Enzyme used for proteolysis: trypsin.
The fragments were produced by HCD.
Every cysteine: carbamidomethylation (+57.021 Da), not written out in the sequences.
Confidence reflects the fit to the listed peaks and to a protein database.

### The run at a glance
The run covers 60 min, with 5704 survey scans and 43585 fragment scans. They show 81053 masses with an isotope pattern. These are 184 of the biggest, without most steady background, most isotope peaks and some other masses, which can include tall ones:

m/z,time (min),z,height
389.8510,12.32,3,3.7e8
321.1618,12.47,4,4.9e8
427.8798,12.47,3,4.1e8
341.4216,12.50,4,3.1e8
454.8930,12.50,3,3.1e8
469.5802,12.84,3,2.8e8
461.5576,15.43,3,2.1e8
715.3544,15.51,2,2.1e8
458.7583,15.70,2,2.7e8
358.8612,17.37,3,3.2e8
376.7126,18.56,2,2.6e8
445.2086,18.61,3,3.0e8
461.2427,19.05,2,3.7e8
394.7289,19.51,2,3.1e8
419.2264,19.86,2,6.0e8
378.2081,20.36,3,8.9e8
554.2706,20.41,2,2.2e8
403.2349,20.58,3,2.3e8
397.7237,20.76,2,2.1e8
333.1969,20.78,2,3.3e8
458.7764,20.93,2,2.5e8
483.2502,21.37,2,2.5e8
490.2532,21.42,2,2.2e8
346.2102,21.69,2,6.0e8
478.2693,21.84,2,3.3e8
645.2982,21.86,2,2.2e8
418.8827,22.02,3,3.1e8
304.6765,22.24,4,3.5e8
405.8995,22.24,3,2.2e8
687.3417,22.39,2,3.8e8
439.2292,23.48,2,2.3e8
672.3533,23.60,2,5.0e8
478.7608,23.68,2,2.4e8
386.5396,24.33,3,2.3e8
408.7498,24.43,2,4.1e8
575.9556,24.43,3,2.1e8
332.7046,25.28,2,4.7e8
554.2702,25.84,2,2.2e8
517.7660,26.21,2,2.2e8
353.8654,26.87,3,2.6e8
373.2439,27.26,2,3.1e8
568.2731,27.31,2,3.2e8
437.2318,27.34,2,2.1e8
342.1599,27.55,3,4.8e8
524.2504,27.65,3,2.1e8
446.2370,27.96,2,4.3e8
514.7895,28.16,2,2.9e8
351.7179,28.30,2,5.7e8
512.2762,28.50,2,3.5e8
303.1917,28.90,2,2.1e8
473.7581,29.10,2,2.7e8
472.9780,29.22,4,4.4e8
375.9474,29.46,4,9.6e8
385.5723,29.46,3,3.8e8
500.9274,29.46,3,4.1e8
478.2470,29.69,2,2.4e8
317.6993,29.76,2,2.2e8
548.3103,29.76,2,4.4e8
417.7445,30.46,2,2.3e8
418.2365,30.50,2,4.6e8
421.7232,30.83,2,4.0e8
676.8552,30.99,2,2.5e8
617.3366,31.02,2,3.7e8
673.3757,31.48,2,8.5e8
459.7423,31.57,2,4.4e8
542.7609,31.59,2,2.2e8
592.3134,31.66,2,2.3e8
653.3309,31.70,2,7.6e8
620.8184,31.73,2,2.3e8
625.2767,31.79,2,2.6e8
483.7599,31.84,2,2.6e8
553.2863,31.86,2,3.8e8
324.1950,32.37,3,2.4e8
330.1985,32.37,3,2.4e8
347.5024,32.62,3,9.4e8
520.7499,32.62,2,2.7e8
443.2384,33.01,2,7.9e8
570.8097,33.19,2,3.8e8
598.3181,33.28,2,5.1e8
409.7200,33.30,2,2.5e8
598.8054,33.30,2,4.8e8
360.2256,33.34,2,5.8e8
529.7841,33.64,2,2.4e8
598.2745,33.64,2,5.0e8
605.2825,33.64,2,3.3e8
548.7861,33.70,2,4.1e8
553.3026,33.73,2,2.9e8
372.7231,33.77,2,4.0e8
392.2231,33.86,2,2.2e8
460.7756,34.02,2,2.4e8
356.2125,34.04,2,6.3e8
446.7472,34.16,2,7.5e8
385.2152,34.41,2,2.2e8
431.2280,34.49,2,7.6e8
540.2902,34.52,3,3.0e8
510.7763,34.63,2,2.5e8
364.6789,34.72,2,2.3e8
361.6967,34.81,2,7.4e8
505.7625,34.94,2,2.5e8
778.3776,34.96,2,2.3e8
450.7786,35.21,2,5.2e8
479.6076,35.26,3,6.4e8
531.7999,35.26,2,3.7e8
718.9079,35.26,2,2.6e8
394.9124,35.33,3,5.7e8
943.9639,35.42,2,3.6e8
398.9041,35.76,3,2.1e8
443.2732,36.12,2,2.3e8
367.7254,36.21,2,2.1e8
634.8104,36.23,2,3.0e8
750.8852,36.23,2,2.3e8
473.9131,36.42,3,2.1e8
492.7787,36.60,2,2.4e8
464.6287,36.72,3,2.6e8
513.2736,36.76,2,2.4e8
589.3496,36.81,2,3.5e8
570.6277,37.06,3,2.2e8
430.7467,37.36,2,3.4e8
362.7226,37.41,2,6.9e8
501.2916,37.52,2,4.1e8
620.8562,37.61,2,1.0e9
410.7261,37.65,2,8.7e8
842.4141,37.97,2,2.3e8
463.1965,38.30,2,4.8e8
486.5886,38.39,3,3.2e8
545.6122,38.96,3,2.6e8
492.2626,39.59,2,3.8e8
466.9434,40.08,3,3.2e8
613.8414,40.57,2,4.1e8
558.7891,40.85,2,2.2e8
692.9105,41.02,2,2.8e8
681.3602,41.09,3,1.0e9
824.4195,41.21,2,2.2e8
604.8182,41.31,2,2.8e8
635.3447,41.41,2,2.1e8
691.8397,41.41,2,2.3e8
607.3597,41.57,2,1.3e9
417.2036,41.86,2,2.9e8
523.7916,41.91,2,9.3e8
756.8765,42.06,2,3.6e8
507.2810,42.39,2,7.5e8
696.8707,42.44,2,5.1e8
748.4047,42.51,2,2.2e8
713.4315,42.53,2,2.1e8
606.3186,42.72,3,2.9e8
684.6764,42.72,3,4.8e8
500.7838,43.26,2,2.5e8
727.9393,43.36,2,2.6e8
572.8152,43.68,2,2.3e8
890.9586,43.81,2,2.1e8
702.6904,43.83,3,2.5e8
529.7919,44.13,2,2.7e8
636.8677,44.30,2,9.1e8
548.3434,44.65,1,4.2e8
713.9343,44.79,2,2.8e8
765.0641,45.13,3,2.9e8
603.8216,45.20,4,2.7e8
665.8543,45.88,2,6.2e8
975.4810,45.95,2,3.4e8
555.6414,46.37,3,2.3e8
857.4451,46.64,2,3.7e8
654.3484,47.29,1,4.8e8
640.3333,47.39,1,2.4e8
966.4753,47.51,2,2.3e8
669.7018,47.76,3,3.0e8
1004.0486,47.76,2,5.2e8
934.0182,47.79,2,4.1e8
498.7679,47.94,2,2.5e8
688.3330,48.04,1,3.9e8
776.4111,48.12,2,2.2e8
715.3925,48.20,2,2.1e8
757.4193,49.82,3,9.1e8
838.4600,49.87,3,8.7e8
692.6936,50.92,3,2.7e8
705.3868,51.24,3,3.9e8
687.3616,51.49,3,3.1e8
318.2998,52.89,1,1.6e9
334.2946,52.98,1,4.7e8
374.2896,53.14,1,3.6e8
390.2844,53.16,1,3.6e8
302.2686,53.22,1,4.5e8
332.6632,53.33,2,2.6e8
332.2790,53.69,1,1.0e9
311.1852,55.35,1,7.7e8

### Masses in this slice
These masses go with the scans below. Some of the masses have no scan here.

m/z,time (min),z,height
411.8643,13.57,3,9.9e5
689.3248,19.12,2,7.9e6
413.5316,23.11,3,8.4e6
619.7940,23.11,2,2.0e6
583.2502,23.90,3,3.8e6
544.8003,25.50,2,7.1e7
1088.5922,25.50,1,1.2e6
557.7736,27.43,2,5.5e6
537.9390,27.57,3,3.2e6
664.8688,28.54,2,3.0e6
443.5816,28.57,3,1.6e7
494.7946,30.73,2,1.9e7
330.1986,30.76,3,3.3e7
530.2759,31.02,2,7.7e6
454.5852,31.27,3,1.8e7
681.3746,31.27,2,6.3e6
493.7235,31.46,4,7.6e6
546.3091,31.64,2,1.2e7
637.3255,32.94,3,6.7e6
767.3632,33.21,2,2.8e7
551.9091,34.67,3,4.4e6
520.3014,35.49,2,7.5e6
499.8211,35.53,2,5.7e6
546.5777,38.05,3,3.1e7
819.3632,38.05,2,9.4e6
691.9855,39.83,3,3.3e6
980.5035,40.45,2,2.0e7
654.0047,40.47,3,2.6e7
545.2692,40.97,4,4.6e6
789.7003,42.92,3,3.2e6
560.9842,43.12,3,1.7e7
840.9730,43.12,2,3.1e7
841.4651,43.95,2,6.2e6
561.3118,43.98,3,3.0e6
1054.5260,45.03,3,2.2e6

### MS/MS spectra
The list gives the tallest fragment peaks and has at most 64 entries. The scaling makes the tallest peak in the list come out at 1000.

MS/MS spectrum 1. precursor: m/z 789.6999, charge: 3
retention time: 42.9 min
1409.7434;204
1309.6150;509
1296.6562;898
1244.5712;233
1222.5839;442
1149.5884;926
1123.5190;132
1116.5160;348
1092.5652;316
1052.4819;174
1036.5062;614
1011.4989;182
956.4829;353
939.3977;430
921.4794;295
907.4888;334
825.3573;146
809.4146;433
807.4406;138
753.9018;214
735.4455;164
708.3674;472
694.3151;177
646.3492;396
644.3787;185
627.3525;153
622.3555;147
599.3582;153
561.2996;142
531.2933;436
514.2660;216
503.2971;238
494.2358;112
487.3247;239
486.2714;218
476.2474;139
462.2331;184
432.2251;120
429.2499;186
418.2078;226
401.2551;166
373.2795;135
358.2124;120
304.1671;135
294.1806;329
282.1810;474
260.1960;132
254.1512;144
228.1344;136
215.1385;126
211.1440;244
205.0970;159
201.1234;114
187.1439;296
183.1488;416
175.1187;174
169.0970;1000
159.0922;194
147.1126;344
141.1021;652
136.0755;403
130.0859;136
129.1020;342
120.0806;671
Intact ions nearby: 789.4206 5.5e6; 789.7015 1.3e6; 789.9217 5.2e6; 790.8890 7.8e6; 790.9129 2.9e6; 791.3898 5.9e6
Matched peaks: 120.0806 is F immonium | 809.4146 is y7 | 939.3977 is b9 | 136.0755 is Y immonium | 646.3492 is y6 | 956.4829 is y8 | 1116.5160 is y9 | 1244.5712 is y10 | 694.3151 is b7 | 175.1187 is y1 | 1052.4819 is b10 | 825.3573 is b8 | 476.2474 is y4 | 1123.5190 is b11 | 494.2358 is b5
First choice: ADVHAAEMNLAQCFYGIETAR
Probability: 0.99

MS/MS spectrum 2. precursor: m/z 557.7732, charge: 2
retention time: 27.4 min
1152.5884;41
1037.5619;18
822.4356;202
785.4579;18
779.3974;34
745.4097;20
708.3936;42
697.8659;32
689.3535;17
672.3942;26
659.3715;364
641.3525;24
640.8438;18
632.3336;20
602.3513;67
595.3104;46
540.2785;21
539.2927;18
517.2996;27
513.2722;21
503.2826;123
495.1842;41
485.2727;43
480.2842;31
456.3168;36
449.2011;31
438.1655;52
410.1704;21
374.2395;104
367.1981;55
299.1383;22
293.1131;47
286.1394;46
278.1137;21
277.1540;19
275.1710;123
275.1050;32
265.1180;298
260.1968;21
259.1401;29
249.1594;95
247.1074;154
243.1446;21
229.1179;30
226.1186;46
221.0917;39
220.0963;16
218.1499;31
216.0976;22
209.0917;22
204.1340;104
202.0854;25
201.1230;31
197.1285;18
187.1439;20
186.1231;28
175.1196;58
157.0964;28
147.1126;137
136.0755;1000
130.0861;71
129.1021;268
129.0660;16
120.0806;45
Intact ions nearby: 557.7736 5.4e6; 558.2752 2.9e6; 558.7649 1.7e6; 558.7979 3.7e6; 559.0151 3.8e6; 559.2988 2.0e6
Matched peaks: 136.0755 is Y immonium | 659.3715 is y7 | 265.1180 is a2 | 129.1021 is y1-H2O | 822.4356 is y8 | 147.1126 is y1 | 275.1710 is y3 | 503.2826 is y5 | 374.2395 is y4 | 130.0861 is y1-NH3 | 602.3513 is y6 | 438.1655 is b3-H2O | 293.1131 is b2 | 286.1394 is int(GVE) | 485.2727 is y5-H2O | 495.1842 is b4-H2O | 221.0917 is int(YG) | 275.1050 is b2-H2O | 201.1230 is y2-NH3 | 449.2011 is int(YGVE) | 218.1499 is y2 | 229.1179 is int(VE) | 157.0964 is int(GV) | 129.0660 is int(GA)
First choice: EYYGVEVGAK
Probability: 0.99

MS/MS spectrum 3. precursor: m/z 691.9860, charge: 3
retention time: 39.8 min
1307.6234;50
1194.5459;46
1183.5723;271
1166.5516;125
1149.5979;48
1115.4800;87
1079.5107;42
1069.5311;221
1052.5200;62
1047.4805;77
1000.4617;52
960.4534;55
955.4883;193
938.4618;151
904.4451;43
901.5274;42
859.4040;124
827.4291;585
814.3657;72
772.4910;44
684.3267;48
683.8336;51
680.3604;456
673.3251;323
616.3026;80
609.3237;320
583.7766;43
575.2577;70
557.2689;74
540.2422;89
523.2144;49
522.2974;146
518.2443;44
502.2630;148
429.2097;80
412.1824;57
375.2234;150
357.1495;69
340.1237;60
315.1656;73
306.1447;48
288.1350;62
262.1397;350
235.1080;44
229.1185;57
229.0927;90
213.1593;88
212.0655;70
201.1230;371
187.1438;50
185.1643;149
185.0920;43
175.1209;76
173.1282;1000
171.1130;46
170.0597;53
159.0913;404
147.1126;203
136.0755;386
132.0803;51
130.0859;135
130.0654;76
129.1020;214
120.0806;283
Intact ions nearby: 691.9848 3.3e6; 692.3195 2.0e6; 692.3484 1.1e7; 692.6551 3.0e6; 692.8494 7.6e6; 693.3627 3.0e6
Matched peaks: 159.0913 is W immonium | 673.3251 is y6 | 502.2630 is y4 | 859.4040 is y7 | 616.3026 is y5 | 1047.4805 is y9 | 175.1209 is y1 | 960.4534 is y8
First choice: WMN(deam)GHSLSLSTWGNPTER
Probability: 0.90

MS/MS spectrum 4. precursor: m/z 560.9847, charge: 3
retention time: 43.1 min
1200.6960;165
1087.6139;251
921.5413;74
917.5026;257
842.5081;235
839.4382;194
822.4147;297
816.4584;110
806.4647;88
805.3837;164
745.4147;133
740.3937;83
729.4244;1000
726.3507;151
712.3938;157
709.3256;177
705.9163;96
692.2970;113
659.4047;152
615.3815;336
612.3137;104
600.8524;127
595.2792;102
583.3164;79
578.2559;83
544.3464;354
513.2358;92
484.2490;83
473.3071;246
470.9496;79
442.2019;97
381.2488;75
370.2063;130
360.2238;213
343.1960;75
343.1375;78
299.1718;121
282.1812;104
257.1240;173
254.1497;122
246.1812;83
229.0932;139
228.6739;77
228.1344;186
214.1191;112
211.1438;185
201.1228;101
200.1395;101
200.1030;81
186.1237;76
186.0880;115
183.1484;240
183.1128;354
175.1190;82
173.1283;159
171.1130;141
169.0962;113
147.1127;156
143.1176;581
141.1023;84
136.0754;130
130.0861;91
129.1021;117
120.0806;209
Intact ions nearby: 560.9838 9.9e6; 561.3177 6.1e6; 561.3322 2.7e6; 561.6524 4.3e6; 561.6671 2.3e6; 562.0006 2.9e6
Matched peaks: 729.4244 is y7 | 143.1176 is a2 | 544.3464 is y5 | 615.3815 is y6 | 822.4147 is b8-NH3 | 473.3071 is y4 | 842.5081 is y8 | 360.2238 is y3 | 839.4382 is b8 | 228.1344 is int(LN) | 709.3256 is b7-NH3 | 257.1240 is int(NAA) | 712.3938 is y7-NH3 | 147.1127 is y1 | 726.3507 is b7 | 171.1130 is b2 | 229.0932 is int(NN) | 370.2063 is int(LNAA) | 299.1718 is int(LNA) | 129.1021 is y1-H2O | 186.0880 is int(NA) | 214.1191 is int(NV) | 612.3137 is b6 | 595.2792 is b6-NH3 | 200.1395 is int(LN-CO) | 442.2019 is int(NNNV) | 513.2358 is b5 | 130.0861 is y1-NH3 | 246.1812 is y2 | 343.1375 is int(NNN) | 186.1237 is int(NV-CO) | 343.1960 is y3-NH3
First choice: GLNNNVNLLNAALNVK
Probability: 0.99

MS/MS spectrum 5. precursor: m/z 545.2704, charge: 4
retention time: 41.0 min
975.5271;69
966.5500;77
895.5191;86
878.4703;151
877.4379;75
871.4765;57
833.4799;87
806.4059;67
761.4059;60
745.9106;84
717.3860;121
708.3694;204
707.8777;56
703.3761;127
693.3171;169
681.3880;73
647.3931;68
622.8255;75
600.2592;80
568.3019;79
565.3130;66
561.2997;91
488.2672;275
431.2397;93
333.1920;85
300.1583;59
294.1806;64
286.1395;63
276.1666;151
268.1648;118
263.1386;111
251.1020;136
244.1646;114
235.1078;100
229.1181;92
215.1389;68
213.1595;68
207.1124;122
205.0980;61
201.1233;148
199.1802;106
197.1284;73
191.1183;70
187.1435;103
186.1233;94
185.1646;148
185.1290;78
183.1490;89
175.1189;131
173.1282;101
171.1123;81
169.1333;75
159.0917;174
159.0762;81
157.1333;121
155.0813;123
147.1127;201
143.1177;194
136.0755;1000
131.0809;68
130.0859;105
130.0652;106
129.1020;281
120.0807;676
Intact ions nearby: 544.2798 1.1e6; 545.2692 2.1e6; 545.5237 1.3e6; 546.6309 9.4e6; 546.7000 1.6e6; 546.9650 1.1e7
Matched peaks: 136.0755 is Y immonium | 120.0807 is F immonium | 129.1020 is y1-H2O | 147.1127 is y1 | 201.1233 is a2 | 130.0859 is y1-NH3 | 431.2397 is y3 | 229.1181 is b2 | 895.5191 is y7 | 600.2592 is b5 | 568.3019 is y4 | 966.5500 is y8 | 622.8255 is y10^2 | 681.3880 is y5 | 565.3130 is y9^2 | 294.1806 is y2 | 286.1395 is int(GLD) | 707.8777 is y12^2
First choice: IDNQEYGLDYATLLHHFK picked at isotope +1
Probability: 0.95

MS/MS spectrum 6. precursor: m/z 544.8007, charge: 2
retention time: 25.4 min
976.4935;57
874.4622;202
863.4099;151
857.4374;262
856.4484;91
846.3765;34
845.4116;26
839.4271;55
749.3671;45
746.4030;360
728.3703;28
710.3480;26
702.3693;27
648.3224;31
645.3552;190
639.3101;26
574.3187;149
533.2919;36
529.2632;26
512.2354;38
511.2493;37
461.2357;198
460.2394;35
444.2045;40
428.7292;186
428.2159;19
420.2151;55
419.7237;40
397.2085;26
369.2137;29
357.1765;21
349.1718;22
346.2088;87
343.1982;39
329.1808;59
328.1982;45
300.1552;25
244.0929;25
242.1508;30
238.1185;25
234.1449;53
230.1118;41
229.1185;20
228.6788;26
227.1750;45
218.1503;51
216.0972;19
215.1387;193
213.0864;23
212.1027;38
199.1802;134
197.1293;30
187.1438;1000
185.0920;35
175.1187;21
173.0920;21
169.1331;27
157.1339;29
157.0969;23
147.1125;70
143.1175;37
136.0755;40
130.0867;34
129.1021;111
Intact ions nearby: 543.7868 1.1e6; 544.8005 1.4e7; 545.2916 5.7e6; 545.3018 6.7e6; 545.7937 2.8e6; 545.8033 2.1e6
Matched peaks: 187.1438 is a2 | 746.4030 is y7 | 857.4374 is y8-NH3 | 874.4622 is y8 | 461.2357 is y4 | 215.1387 is b2 | 645.3552 is y6 | 428.7292 is y8-H2O^2 | 574.3187 is y5 | 129.1021 is y1-H2O | 856.4484 is y8-H2O | 346.2088 is y3 | 147.1125 is y1 | 329.1808 is y3-NH3 | 218.1503 is y2 | 328.1982 is y3-H2O | 230.1118 is int(QT) | 444.2045 is y4-NH3 | 343.1982 is b3 | 212.1027 is int(QT-H2O) | 130.0867 is y1-NH3 | 242.1508 is int(LQ) | 197.1293 is b2-H2O | 244.0929 is int(DQ) | 300.1552 is int(ALD) | 357.1765 is int(LDQ) | 173.0920 is int(TA) | 229.1185 is int(LD) | 428.2159 is int(ALDQ) | 216.0972 is int(DQ-CO)
First choice: TLQTALDQAK
Probability: 0.99

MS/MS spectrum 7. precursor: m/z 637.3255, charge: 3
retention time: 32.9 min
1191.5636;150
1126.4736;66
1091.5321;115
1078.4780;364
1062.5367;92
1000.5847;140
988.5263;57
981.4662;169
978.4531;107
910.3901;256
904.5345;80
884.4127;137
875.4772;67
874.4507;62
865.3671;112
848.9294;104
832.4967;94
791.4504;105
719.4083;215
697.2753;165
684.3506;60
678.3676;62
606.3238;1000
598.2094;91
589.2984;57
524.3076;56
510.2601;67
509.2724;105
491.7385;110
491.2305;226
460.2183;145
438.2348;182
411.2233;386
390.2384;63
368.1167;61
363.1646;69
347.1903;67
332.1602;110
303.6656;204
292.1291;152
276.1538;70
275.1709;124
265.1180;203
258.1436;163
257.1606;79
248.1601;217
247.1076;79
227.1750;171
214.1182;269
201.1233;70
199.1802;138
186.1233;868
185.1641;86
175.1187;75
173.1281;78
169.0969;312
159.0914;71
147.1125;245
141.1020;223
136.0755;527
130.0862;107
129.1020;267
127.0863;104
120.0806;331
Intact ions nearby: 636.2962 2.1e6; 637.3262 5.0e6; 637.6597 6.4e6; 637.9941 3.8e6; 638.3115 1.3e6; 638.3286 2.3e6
Matched peaks: 606.3238 is y5 | 186.1233 is a2 | 136.0755 is Y immonium | 1078.4780 is b10 | 169.0969 is int(PA) | 214.1182 is b2 | 129.1020 is y1-H2O | 910.3901 is b8 | 147.1125 is y1 | 141.1020 is int(PA-CO) | 719.4083 is y6 | 303.6656 is y5^2 | 438.2348 is y3 | 227.1750 is int(LL) | 258.1436 is y2-NH3 | 292.1291 is int(YQ) | 1191.5636 is b11 | 460.2183 is int(PAYQ) | 1000.5847 is y9 | 199.1802 is int(LL-CO) | 275.1709 is y2 | 332.1602 is b6-NH3^2 | 130.0862 is y1-NH3 | 509.2724 is y4 | 848.9294 is y15^2 | 832.4967 is y7 | 257.1606 is y2-H2O | 173.1281 is int(VT-CO) | 201.1233 is int(VT) | 363.1646 is int(AYQ) | 368.1167 is int(HDD) | 684.3506 is y12^2 | 589.2984 is y5-NH3
First choice: NVVTEHDDPALLPAYQK
Probability: 0.75
Alternatives: other (0.25)

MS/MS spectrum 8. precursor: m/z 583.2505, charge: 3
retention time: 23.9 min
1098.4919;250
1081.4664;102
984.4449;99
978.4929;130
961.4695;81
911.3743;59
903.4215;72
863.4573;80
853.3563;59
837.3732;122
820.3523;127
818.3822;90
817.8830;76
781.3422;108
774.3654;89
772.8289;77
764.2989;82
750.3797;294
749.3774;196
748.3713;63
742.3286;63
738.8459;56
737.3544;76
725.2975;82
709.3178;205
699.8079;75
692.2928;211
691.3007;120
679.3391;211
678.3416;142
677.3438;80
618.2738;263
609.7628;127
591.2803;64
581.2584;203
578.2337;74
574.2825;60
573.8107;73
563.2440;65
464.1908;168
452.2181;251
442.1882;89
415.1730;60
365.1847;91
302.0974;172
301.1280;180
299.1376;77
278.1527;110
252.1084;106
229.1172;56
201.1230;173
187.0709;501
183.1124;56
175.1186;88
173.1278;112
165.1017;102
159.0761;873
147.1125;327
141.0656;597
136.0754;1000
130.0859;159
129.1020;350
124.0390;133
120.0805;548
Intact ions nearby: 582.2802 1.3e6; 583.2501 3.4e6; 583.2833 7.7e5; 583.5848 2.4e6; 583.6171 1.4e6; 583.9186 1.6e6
Matched peaks: 136.0754 is Y immonium | 159.0761 is a2 | 120.0805 is F immonium | 187.0709 is b2 | 129.1020 is y1-H2O | 147.1125 is y1 | 618.2738 is y10^2 | 452.2181 is y4 | 1098.4919 is y9 | 709.3178 is y6 | 581.2584 is y5 | 301.1280 is int(YH) | 464.1908 is int(YYH) | 130.0859 is y1-NH3 | 820.3523 is y7-NH3 | 609.7628 is y10-NH3^2 | 837.3732 is y7 | 691.3007 is y6-H2O | 278.1527 is y2 | 781.3422 is y12^2 | 252.1084 is int(HN) | 1081.4664 is y9-NH3 | 984.4449 is y8 | 365.1847 is y3 | 764.2989 is b6 | 772.8289 is y12-NH3^2 | 699.8079 is y11^2 | 578.2337 is int(YYHN) | 563.2440 is y5-H2O | 415.1730 is int(YHN) | 911.3743 is b7
First choice: GEYYHNFQQESSMK
Probability: 0.99

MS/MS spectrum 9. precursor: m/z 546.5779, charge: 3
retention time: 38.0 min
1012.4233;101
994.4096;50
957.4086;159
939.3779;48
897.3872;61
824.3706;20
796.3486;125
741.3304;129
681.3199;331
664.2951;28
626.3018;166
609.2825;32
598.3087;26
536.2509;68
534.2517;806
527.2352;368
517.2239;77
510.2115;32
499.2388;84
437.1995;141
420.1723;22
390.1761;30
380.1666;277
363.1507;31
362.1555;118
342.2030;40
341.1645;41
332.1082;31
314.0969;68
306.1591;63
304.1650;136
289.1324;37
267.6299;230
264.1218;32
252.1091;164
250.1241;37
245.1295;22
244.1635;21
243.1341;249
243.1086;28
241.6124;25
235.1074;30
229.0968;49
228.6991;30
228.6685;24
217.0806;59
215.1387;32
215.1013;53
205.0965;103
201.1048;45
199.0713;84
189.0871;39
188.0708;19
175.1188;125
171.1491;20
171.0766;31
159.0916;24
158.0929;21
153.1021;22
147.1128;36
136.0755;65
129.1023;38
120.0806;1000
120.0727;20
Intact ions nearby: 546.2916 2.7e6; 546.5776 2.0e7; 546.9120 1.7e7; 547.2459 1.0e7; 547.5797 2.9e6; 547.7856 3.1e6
Matched peaks: 120.0806 is F immonium | 534.2517 is y4 | 527.2352 is b4 | 681.3199 is y5 | 380.1666 is b3 | 267.6299 is y4^2 | 626.3018 is b5 | 252.1091 is b2 | 957.4086 is b8 | 437.1995 is y3 | 741.3304 is b6 | 796.3486 is y6 | 175.1188 is y1 | 362.1555 is b3-H2O | 1012.4233 is y8 | 499.2388 is a4 | 199.0713 is int(DT-H2O) | 517.2239 is y4-NH3 | 314.0969 is int(DTD-H2O) | 306.1591 is y2 | 897.3872 is y7 | 217.0806 is int(DT) | 215.1013 is int(VD) | 994.4096 is y8-H2O | 341.1645 is y5^2 | 189.0871 is int(DT-CO) | 289.1324 is y2-NH3 | 609.2825 is b5-NH3 | 264.1218 is b4^2 | 510.2115 is b4-NH3 | 332.1082 is int(DTD) | 390.1761 is int(NQF) | 243.1086 is int(NQ) | 664.2951 is y5-NH3 | 598.3087 is a5 | 245.1295 is int(FP) | 420.1723 is y3-NH3 | 158.0929 is y1-NH3 | 824.3706 is b7-H2O
First choice: HNQFVDTDFPMMR
Probability: 0.99

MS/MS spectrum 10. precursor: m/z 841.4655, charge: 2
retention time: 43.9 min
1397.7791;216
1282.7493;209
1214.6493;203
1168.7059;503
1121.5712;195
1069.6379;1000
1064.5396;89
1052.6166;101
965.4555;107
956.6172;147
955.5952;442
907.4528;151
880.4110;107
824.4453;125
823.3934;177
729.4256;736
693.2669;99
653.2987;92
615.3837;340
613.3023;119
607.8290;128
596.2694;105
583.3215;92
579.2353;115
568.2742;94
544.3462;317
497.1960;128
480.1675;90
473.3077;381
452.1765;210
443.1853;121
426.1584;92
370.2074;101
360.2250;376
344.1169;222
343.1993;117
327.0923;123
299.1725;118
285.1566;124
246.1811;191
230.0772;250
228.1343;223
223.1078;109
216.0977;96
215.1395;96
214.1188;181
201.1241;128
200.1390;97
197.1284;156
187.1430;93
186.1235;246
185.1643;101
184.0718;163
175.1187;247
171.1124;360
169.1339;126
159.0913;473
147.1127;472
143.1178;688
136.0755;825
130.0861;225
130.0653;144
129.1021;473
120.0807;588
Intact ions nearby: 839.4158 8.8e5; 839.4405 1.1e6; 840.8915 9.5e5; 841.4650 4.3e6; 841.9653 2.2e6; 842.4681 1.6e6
Relative to scan 4, this peptide measures about 0.98 Da heavier. The peaks in common include that scan's b2, y1, y2, y3, y4, y5, y6 and y7.
Matched peaks: 1069.6379 is y10 | 729.4256 is y7 | 143.1178 is a2 | 1168.7059 is y11 | 129.1021 is y1-H2O | 147.1127 is y1 | 955.5952 is y9 | 473.3077 is y4 | 360.2250 is y3 | 171.1124 is b2 | 615.3837 is y6 | 544.3462 is y5 | 230.0772 is int(NN(deam)) | 186.1235 is int(NV-CO) | 130.0861 is y1-NH3 | 228.1343 is int(LN) | 1397.7791 is y13 | 1282.7493 is y12 | 246.1811 is y2 | 214.1188 is int(NV) | 823.3934 is b8-NH3 | 497.1960 is b5-NH3 | 285.1566 is b3 | 299.1725 is int(LNA) | 343.1993 is y3-NH3 | 596.2694 is b6-NH3 | 370.2074 is int(LNAA) | 1052.6166 is y10-NH3 | 200.1390 is int(LN-CO)
First choice: GLNN(deam)NVNLLNAALNVK
Probability: 0.95

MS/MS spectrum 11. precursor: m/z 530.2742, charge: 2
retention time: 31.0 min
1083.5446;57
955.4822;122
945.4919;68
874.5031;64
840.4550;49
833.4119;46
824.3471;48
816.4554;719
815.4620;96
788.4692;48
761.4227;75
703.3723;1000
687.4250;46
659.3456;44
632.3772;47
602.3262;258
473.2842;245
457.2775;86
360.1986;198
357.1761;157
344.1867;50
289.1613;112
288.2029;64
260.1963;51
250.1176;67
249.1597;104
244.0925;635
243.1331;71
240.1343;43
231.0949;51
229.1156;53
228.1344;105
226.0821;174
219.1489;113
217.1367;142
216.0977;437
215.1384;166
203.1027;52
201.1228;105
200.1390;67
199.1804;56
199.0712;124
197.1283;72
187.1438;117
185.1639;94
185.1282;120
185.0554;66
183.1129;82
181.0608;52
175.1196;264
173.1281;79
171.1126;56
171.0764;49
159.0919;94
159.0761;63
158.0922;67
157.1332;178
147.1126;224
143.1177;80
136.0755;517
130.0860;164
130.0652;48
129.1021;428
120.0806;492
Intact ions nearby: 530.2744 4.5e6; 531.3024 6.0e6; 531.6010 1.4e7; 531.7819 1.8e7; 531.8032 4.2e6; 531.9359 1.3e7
Matched peaks: 703.3723 is y7 | 816.4554 is y8 | 244.0925 is b2 | 216.0977 is a2 | 175.1196 is y1 | 602.3262 is y6 | 473.2842 is y5 | 360.1986 is y4 | 157.1332 is int(LA-CO) | 226.0821 is b2-H2O | 215.1384 is int(IT) | 357.1761 is b3 | 185.1282 is int(LA) | 187.1438 is int(IT-CO) | 289.1613 is y3 | 197.1283 is int(IT-H2O) | 243.1331 is int(EI) | 945.4919 is y9 | 158.0922 is y1-NH3 | 203.1027 is int(TE-CO) | 231.0949 is int(TE)
First choice: NEITELAGGR
Probability: 0.99

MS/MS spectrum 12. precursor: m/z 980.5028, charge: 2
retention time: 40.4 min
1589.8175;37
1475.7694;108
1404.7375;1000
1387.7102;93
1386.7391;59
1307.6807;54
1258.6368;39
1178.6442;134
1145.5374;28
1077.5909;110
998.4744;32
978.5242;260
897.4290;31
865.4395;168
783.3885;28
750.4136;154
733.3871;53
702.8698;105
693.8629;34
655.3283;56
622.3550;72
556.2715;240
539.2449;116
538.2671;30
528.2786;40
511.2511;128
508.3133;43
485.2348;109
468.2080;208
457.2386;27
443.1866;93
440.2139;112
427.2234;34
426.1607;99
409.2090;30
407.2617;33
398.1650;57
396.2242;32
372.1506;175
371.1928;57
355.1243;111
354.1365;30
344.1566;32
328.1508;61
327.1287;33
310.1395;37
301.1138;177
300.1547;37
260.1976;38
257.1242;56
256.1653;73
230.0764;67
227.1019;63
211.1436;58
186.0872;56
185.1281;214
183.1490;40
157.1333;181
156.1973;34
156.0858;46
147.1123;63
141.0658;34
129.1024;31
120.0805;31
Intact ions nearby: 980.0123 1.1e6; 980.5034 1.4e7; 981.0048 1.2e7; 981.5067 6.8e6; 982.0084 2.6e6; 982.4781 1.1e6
Matched peaks: 1404.7375 is y12 | 978.5242 is y8 | 556.2715 is b6 | 185.1281 is b2 | 468.2080 is b5-NH3 | 157.1333 is a2 | 301.1138 is int(ADN) | 372.1506 is int(ADNA) | 865.4395 is y7 | 750.4136 is y6 | 1178.6442 is y10 | 539.2449 is b6-NH3 | 1077.5909 is y9 | 485.2348 is b5 | 1475.7694 is y13 | 702.8698 is y12^2 | 1387.7102 is y12-NH3 | 256.1653 is b3 | 622.3550 is y5 | 230.0764 is int(DN) | 227.1019 is int(PE) | 147.1123 is y1 | 328.1508 is int(PET) | 398.1650 is int(DNAP) | 371.1928 is b4 | 186.0872 is int(NA) | 655.3283 is int(PETVLD) | 1307.6807 is y11 | 733.3871 is y6-NH3 | 508.3133 is y4 | 528.2786 is a6 | 260.1976 is y2 | 310.1395 is int(PET-H2O) | 300.1547 is int(LAD) | 1589.8175 is y14 | 693.8629 is y12-H2O^2 | 407.2617 is y3 | 344.1566 is int(QNT) | 129.1024 is y1-H2O | 120.0805 is F immonium | 538.2671 is b6-H2O | 457.2386 is a5
First choice: ALADNAPETVLDQNTFIK
Probability: 0.99

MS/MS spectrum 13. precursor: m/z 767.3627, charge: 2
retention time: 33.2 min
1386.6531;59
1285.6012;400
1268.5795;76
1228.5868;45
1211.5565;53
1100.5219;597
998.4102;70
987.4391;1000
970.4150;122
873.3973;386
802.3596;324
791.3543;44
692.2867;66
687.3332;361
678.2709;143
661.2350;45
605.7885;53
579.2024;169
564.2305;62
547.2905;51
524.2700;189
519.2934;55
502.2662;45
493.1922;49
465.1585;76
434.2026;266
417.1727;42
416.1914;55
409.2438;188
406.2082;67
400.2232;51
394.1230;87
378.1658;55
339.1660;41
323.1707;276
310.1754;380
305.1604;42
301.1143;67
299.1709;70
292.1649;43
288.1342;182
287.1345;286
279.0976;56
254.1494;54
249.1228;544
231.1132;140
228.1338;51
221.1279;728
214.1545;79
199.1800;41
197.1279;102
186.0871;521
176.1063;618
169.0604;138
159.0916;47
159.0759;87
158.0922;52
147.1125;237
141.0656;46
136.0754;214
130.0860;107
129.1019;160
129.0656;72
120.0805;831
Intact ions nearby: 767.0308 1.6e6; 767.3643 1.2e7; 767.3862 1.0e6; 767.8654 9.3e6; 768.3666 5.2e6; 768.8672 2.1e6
Matched peaks: 987.4391 is y8 | 120.0805 is F immonium | 221.1279 is a2 | 1100.5219 is y9 | 249.1228 is b2 | 186.0871 is int(GQ) | 1285.6012 is y11 | 873.3973 is y7 | 310.1754 is y2 | 687.3332 is y5 | 802.3596 is y6 | 287.1345 is int(TGQ) | 434.2026 is b4 | 147.1125 is y1 | 136.0754 is Y immonium | 524.2700 is y4 | 409.2438 is y3 | 288.1342 is b3-H2O | 129.1019 is y1-H2O | 231.1132 is b2-H2O | 970.4150 is y8-NH3 | 130.0860 is y1-NH3 | 159.0759 is int(TG) | 394.1230 is int(DYD) | 1268.5795 is y11-NH3 | 465.1585 is int(ADYD) | 299.1709 is int(GQI) | 406.2082 is a4 | 301.1143 is int(NAD) | 1386.6531 is y12 | 279.0976 is int(DY) | 416.1914 is b4-H2O | 378.1658 is int(YDV) | 519.2934 is a5 | 1211.5565 is y10-NH3 | 605.7885 is y10-H2O^2 | 158.0922 is int(GQ-CO) | 228.1338 is int(IN) | 547.2905 is b5 | 493.1922 is int(DYDV) | 141.0656 is int(TG-H2O) | 1228.5868 is y10 | 292.1649 is y2-H2O | 417.1727 is b4-NH3
First choice: FTGQINADYDVYK
Probability: 0.99

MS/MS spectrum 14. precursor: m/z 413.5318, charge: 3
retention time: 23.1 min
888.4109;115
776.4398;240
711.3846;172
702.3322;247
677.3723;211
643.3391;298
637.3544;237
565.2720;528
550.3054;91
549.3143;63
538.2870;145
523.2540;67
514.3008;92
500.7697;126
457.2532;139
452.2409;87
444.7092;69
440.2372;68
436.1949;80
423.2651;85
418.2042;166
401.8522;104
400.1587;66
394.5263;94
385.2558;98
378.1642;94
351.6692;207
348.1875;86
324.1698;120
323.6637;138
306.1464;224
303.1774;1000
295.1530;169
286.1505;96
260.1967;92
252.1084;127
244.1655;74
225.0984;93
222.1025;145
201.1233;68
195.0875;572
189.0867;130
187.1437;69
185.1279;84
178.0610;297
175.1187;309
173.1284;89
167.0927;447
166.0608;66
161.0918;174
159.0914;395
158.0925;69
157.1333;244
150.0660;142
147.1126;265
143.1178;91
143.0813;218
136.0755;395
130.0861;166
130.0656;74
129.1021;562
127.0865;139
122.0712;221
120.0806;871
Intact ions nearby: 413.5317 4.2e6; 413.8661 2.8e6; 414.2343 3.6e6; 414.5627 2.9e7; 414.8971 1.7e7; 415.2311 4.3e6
Matched peaks: 303.1774 is y2 | 120.0806 is F immonium | 195.0875 is b2 | 565.2720 is y4 | 167.0927 is a2 | 159.0914 is W immonium | 175.1187 is y1 | 702.3322 is y5 | 351.6692 is y5^2 | 418.2042 is y3 | 252.1084 is b3 | 888.4109 is y6 | 286.1505 is y2-NH3 | 394.5263 is y9^3 | 436.1949 is y6-NH3^2 | 444.7092 is y6^2 | 158.0925 is y1-NH3 | 400.1587 is int(HFD)
First choice: GHGVWHFDQR
Probability: 0.99

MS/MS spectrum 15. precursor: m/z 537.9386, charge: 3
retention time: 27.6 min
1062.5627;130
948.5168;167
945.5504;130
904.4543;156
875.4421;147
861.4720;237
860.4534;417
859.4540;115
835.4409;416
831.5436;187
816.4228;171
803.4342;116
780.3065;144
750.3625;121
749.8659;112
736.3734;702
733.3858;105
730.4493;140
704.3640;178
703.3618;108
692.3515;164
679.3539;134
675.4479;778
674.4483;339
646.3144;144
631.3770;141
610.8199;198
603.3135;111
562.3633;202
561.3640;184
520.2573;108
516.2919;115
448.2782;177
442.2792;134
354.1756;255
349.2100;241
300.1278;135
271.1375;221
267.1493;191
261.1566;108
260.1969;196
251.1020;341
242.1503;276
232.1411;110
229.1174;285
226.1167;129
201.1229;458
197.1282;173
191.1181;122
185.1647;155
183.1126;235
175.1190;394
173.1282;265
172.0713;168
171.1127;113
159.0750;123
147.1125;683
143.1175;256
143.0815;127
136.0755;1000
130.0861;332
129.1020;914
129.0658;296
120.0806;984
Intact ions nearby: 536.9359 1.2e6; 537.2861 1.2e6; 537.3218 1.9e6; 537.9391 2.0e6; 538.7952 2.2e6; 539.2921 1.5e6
Matched peaks: 136.0755 is Y immonium | 129.1020 is y1-H2O | 147.1125 is y1 | 201.1229 is a2 | 130.0861 is y1-NH3 | 229.1174 is b2 | 610.8199 is y11^2 | 260.1969 is y2 | 948.5168 is y8 | 692.3515 is y12^2 | 631.3770 is y5 | 730.4493 is y6 | 1062.5627 is y9 | 750.3625 is y13^2+i | 749.8659 is y13^2
First choice: IDYGTNSMVNKEIK
Probability: 0.99

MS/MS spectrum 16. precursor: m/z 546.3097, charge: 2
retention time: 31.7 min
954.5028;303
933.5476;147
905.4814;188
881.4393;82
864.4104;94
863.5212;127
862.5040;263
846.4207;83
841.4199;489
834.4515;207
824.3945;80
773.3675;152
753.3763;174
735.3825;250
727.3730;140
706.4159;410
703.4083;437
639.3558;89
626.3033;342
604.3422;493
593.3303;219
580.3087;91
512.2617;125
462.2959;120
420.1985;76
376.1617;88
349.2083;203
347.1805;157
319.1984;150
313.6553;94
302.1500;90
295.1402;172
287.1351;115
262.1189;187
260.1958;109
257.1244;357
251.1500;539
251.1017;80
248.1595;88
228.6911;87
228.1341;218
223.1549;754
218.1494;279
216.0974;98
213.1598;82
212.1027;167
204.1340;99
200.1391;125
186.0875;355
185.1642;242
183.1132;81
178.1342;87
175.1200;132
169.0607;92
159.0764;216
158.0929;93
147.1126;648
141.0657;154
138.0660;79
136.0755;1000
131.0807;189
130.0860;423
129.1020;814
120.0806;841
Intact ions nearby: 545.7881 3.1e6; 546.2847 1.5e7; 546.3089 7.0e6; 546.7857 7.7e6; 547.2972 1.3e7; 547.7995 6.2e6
Matched peaks: 129.1020 is y1-H2O | 147.1126 is y1 | 130.0860 is y1-NH3 | 706.4159 is y6 | 862.5040 is y8 | 593.3303 is y5 | 228.1341 is int(AGV) | 159.0764 is b2 | 349.2083 is y3 | 131.0807 is a2 | 212.1027 is b3-H2O | 141.0657 is b2-H2O | 933.5476 is y9 | 462.2959 is y4 | 287.1351 is b4 | 216.0974 is int(SAG) | 248.1595 is y2
First choice: ASAGVIMITTK
Probability: 0.99
Probable second peptide in the scan: HLNFNFTAK, 2+, precursor 546.28. Ions: 218.1494 is y2 | 251.1500 is b2 | 319.1984 is y3 | 512.2617 is b4 | 580.3087 is y5 | 626.3033 is b5 | 727.3730 is y6 | 773.3675 is b6 | 841.4199 is y7 | 954.5028 is y8

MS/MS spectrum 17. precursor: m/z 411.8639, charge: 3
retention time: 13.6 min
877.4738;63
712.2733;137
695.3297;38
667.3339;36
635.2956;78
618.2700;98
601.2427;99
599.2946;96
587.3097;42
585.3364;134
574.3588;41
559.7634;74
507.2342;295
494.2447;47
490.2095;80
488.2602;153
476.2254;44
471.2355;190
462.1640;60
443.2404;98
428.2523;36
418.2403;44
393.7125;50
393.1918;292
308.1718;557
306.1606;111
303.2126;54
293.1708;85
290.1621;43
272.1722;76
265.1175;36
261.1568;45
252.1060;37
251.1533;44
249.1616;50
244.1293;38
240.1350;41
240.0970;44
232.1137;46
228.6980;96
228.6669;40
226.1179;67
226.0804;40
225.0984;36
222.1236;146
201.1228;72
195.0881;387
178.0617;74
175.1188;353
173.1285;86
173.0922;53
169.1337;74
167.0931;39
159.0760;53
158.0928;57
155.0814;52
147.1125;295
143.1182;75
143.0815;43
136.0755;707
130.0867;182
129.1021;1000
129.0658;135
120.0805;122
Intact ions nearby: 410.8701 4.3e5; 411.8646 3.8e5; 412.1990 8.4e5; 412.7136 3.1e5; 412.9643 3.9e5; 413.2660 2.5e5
Matched peaks: 136.0755 is Y immonium | 308.1718 is b3 | 195.0881 is b2 | 175.1188 is y1 | 507.2342 is y4 | 393.1918 is y3 | 471.2355 is b4 | 306.1606 is y2 | 618.2700 is y5-NH3 | 443.2404 is a4 | 599.2946 is b5 | 490.2095 is y4-NH3 | 635.2956 is y5 | 158.0928 is y1-NH3 | 290.1621 is b3-H2O | 167.0931 is a2
First choice: GHLYQQNSMR
Probability: 0.99

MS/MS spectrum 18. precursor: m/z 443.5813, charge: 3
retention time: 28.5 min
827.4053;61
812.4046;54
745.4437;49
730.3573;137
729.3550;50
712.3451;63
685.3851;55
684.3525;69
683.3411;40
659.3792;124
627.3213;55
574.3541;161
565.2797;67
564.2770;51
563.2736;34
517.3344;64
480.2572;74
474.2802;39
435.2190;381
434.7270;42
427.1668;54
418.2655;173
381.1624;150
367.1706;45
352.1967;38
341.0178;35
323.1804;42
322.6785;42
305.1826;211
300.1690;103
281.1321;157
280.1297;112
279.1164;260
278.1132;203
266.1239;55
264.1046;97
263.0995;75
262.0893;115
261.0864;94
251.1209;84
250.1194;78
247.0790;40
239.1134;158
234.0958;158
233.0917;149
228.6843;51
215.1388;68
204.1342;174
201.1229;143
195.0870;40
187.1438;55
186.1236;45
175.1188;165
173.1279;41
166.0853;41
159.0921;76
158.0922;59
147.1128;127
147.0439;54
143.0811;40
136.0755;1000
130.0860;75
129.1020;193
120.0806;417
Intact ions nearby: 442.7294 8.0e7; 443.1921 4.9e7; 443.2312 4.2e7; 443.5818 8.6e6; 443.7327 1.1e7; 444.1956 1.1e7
Matched peaks: 120.0806 is F immonium | 305.1826 is y3 | 129.1020 is y1-H2O | 204.1342 is y2 | 418.2655 is y4 | 574.3541 is y6 | 201.1229 is y4-NH3^2 | 147.1128 is y1 | 130.0860 is y1-NH3 | 480.2572 is b4 | 215.1388 is b2 | 517.3344 is y5 | 627.3213 is b5 | 685.3851 is y7-NH3 | 187.1438 is a2 | 812.4046 is b7 | 186.1236 is y2-H2O | 367.1706 is int(THQ) | 352.1967 is b3
First choice: LTHQFQGVLTGK
Probability: 0.99

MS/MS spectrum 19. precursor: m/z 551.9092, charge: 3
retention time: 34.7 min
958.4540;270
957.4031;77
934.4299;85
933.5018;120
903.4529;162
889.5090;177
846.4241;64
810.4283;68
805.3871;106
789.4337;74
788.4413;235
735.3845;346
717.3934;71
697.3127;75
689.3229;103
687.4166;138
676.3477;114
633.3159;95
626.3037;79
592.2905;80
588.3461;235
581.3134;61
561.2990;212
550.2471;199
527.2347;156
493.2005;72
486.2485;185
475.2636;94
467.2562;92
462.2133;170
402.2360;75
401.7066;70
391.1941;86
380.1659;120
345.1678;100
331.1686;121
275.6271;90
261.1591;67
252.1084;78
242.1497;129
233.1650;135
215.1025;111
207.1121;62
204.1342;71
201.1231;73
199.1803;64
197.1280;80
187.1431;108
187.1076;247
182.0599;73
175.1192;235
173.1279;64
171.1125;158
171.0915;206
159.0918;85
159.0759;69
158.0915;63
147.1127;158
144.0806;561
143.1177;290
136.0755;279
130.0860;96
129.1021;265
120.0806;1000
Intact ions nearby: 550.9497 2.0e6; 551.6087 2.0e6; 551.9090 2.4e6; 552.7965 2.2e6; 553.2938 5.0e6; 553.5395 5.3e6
Against scan 9, this peptide measures about 15.99 Da heavier. Recurring here: that scan's b2, b3, b4, b5, b8 and y1. Shifted by that mass, divided by the ion's charge: scan 9's y4 to 550.2471, y4^2 to 275.6271, y5 to 697.3127.
Matched peaks: 120.0806 is F immonium | 175.1192 is y1 | 550.2471 is y4 | 486.2485 is y4-CH4SO | 527.2347 is b4 | 380.1659 is b3 | 633.3159 is y5-CH4SO | 275.6271 is y4^2 | 626.3037 is b5 | 252.1084 is b2 | 957.4031 is b8 | 697.3127 is y5 | 158.0915 is y1-NH3
First choice: HNQFVDTDFPM(ox)MR
Probability: 0.55
Alternatives: HNQFVDTDFPMM(ox)R (0.45)
Too few site-determining ions to place the modification firmly.

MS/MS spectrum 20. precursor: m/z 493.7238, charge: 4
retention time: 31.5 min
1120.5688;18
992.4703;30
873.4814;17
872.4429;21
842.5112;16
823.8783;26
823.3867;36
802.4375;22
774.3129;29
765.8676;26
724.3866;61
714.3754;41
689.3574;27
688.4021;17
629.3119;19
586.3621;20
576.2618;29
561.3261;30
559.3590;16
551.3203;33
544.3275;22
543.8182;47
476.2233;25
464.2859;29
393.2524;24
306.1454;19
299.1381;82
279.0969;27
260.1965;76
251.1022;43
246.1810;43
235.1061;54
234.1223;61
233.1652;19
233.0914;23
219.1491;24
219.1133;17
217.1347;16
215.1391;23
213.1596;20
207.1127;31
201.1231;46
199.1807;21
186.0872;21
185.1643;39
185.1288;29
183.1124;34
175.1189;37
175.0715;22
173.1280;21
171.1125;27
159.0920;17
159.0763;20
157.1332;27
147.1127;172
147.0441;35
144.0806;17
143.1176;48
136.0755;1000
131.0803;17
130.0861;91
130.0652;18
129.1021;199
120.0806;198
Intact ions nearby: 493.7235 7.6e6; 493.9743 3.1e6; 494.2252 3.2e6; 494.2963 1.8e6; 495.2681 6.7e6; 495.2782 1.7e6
Matched peaks: 136.0755 is Y immonium | 129.1021 is y1-H2O | 120.0806 is F immonium | 147.1127 is y1 | 130.0861 is y1-NH3 | 299.1381 is a2 | 251.1022 is int(YS) | 246.1810 is y2 | 714.3754 is y6 | 823.3867 is y14^2 | 551.3203 is y5 | 992.4703 is y8 | 464.2859 is y4 | 279.0969 is int(YD) | 765.8676 is y13^2 | 393.2524 is y3 | 233.0914 is int(YS-H2O) | 159.0763 is int(SA) | 629.3119 is y10^2 | 306.1454 is int(SAF) | 1120.5688 is y9 | 219.1133 is int(AF) | 131.0803 is int(SA-CO)
First choice: YYDSDAHKYDYSAFVK
Probability: 0.99

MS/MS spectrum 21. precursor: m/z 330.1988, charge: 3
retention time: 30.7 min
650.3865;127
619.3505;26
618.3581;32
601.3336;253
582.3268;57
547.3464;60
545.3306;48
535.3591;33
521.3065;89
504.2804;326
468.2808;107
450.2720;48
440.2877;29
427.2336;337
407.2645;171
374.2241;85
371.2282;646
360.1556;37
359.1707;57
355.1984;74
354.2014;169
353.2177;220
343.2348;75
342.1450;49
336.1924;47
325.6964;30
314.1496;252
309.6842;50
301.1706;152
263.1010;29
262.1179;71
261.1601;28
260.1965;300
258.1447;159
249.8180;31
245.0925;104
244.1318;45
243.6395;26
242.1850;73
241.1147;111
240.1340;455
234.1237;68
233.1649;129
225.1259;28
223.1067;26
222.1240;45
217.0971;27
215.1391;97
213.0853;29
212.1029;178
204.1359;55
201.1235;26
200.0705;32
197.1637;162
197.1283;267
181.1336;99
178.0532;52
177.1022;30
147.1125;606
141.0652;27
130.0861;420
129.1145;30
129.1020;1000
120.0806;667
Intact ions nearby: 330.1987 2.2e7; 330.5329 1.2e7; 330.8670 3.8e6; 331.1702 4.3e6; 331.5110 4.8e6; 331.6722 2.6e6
Matched peaks: 129.1020 is y1-H2O | 120.0806 is F immonium | 371.2282 is b3 | 147.1125 is y1 | 240.1340 is b2-H2O | 130.0861 is y1-NH3 | 504.2804 is y4-NH3 | 260.1965 is y2 | 601.3336 is y5-NH3 | 353.2177 is b3-H2O | 212.1029 is int(PN) | 407.2645 is y3 | 354.2014 is b3-NH3 | 258.1447 is b2 | 301.1706 is y5-NH3^2 | 241.1147 is b2-NH3 | 468.2808 is b4 | 521.3065 is y4 | 343.2348 is a3 | 242.1850 is y2-H2O | 262.1179 is int(NF) | 234.1237 is int(NF-CO) | 359.1707 is int(PNF) | 582.3268 is b5 | 204.1359 is y3^2 | 309.6842 is y5^2 | 450.2720 is b4-H2O | 618.3581 is y5 | 440.2877 is a4 | 261.1601 is y4^2
First choice: KELPNFLK
Probability: 0.99

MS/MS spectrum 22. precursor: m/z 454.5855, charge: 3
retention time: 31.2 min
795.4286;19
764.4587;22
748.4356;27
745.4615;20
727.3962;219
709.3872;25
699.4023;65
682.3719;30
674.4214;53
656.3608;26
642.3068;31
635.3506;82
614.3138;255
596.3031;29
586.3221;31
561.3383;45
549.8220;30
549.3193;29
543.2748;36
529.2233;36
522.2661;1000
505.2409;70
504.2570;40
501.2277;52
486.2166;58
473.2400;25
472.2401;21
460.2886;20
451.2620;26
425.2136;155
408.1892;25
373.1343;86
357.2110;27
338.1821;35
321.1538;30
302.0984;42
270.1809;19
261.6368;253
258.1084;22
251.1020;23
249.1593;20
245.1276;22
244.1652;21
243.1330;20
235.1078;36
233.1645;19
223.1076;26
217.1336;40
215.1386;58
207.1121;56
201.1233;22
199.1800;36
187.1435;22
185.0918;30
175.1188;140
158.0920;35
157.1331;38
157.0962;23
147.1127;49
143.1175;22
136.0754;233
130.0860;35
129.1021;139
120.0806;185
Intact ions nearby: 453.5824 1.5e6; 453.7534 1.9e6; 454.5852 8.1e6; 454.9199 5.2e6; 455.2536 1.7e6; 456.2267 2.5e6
Matched peaks: 522.2661 is y4 | 614.3138 is b6 | 261.6368 is y4^2 | 136.0754 is Y immonium | 727.3962 is b7 | 425.2136 is y3 | 175.1188 is y1 | 373.1343 is int(DDAA) | 635.3506 is y5 | 505.2409 is y4-NH3 | 699.4023 is a7 | 302.0984 is int(DDA) | 504.2570 is y4-H2O | 543.2748 is b5 | 338.1821 is y2 | 158.0920 is y1-NH3 | 586.3221 is a6 | 321.1538 is y2-NH3 | 185.0918 is int(PS) | 596.3031 is b6-H2O | 748.4356 is y6 | 357.2110 is b3 | 223.1076 is int(SY-CO) | 709.3872 is b7-H2O | 408.1892 is y3-NH3 | 157.0962 is int(PS-CO) | 251.1020 is int(SY) | 258.1084 is int(DAA) | 472.2401 is b4
First choice: IKDDAALLPSYR
Probability: 0.98

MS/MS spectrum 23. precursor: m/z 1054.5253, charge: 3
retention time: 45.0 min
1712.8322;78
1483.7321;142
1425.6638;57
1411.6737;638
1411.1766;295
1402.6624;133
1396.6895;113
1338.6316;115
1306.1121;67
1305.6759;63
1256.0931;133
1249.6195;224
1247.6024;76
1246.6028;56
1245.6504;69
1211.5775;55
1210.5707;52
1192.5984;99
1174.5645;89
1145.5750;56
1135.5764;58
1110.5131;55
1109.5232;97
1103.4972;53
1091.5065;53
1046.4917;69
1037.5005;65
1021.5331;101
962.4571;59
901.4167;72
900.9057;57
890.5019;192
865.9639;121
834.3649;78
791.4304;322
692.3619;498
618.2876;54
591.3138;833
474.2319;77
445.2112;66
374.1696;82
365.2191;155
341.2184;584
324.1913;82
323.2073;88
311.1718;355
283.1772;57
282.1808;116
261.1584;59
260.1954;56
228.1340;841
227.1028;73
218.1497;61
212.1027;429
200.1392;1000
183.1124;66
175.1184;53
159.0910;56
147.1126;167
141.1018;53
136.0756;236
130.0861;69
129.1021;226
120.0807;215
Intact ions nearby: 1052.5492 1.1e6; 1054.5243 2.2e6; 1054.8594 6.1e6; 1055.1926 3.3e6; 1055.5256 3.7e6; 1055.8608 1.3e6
Matched peaks: 200.1392 is a2 | 228.1340 is b2 | 591.3138 is y5 | 1411.6737 is y26^2+i | 341.2184 is b3 | 692.3619 is y6 | 212.1027 is int(PN) | 311.1718 is int(PNV) | 791.4304 is y7 | 1411.1766 is y26^2 | 136.0756 is Y immonium | 129.1021 is y1-H2O | 1249.6195 is y12 | 120.0807 is F immonium | 890.5019 is y8 | 147.1126 is y1 | 365.2191 is y3 | 1483.7321 is y14 | 1256.0931 is y23^2 | 1402.6624 is y26-NH3^2 | 1396.6895 is y13 | 1021.5331 is y9 | 1192.5984 is y11 | 1174.5645 is b11 | 323.2073 is b3-H2O | 324.1913 is b3-NH3 | 374.1696 is int(PEF) | 1712.8322 is y16 | 474.2319 is int(PNVY) | 227.1028 is int(PE) | 130.0861 is y1-NH3 | 445.2112 is int(PEFA) | 183.1124 is y3^2 | 218.1497 is y2 | 1135.5764 is y10 | 618.2876 is int(PNVYGS)
First choice: NLLPNVYGSTDKFTQSFGGNMVVTPEFAK
Probability: 0.99

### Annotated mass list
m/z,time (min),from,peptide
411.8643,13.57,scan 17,GHLYQQNSMR
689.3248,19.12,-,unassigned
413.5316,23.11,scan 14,GHGVWHFDQR
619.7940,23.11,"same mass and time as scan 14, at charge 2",GHGVWHFDQR
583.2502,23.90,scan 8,GEYYHNFQQESSMK
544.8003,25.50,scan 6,TLQTALDQAK
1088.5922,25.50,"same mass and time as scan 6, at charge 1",TLQTALDQAK
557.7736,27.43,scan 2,EYYGVEVGAK
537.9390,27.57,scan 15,IDYGTNSMVNKEIK
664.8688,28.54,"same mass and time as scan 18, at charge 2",LTHQFQGVLTGK
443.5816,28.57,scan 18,LTHQFQGVLTGK
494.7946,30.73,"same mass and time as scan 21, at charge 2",KELPNFLK
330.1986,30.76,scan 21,KELPNFLK
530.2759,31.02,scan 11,NEITELAGGR
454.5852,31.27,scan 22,IKDDAALLPSYR
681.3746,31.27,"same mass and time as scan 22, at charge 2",IKDDAALLPSYR
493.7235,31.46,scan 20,YYDSDAHKYDYSAFVK
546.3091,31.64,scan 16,ASAGVIMITTK
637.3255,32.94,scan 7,NVVTEHDDPALLPAYQK (uncertain)
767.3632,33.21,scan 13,FTGQINADYDVYK
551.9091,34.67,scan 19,HNQFVDTDFPM(ox)MR (site uncertain)
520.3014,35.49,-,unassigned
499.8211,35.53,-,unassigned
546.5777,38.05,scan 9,HNQFVDTDFPMMR
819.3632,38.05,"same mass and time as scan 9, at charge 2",HNQFVDTDFPMMR
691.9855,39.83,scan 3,WMN(deam)GHSLSLSTWGNPTER
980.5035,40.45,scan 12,ALADNAPETVLDQNTFIK
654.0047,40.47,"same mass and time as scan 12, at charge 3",ALADNAPETVLDQNTFIK
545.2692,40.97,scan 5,IDNQEYGLDYATLLHHFK picked at isotope +1
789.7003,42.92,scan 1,ADVHAAEMNLAQCFYGIETAR
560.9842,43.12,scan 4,GLNNNVNLLNAALNVK
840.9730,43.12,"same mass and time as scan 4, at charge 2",GLNNNVNLLNAALNVK
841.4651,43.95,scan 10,GLNN(deam)NVNLLNAALNVK
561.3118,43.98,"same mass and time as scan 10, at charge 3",GLNN(deam)NVNLLNAALNVK
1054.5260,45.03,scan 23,NLLPNVYGSTDKFTQSFGGNMVVTPEFAK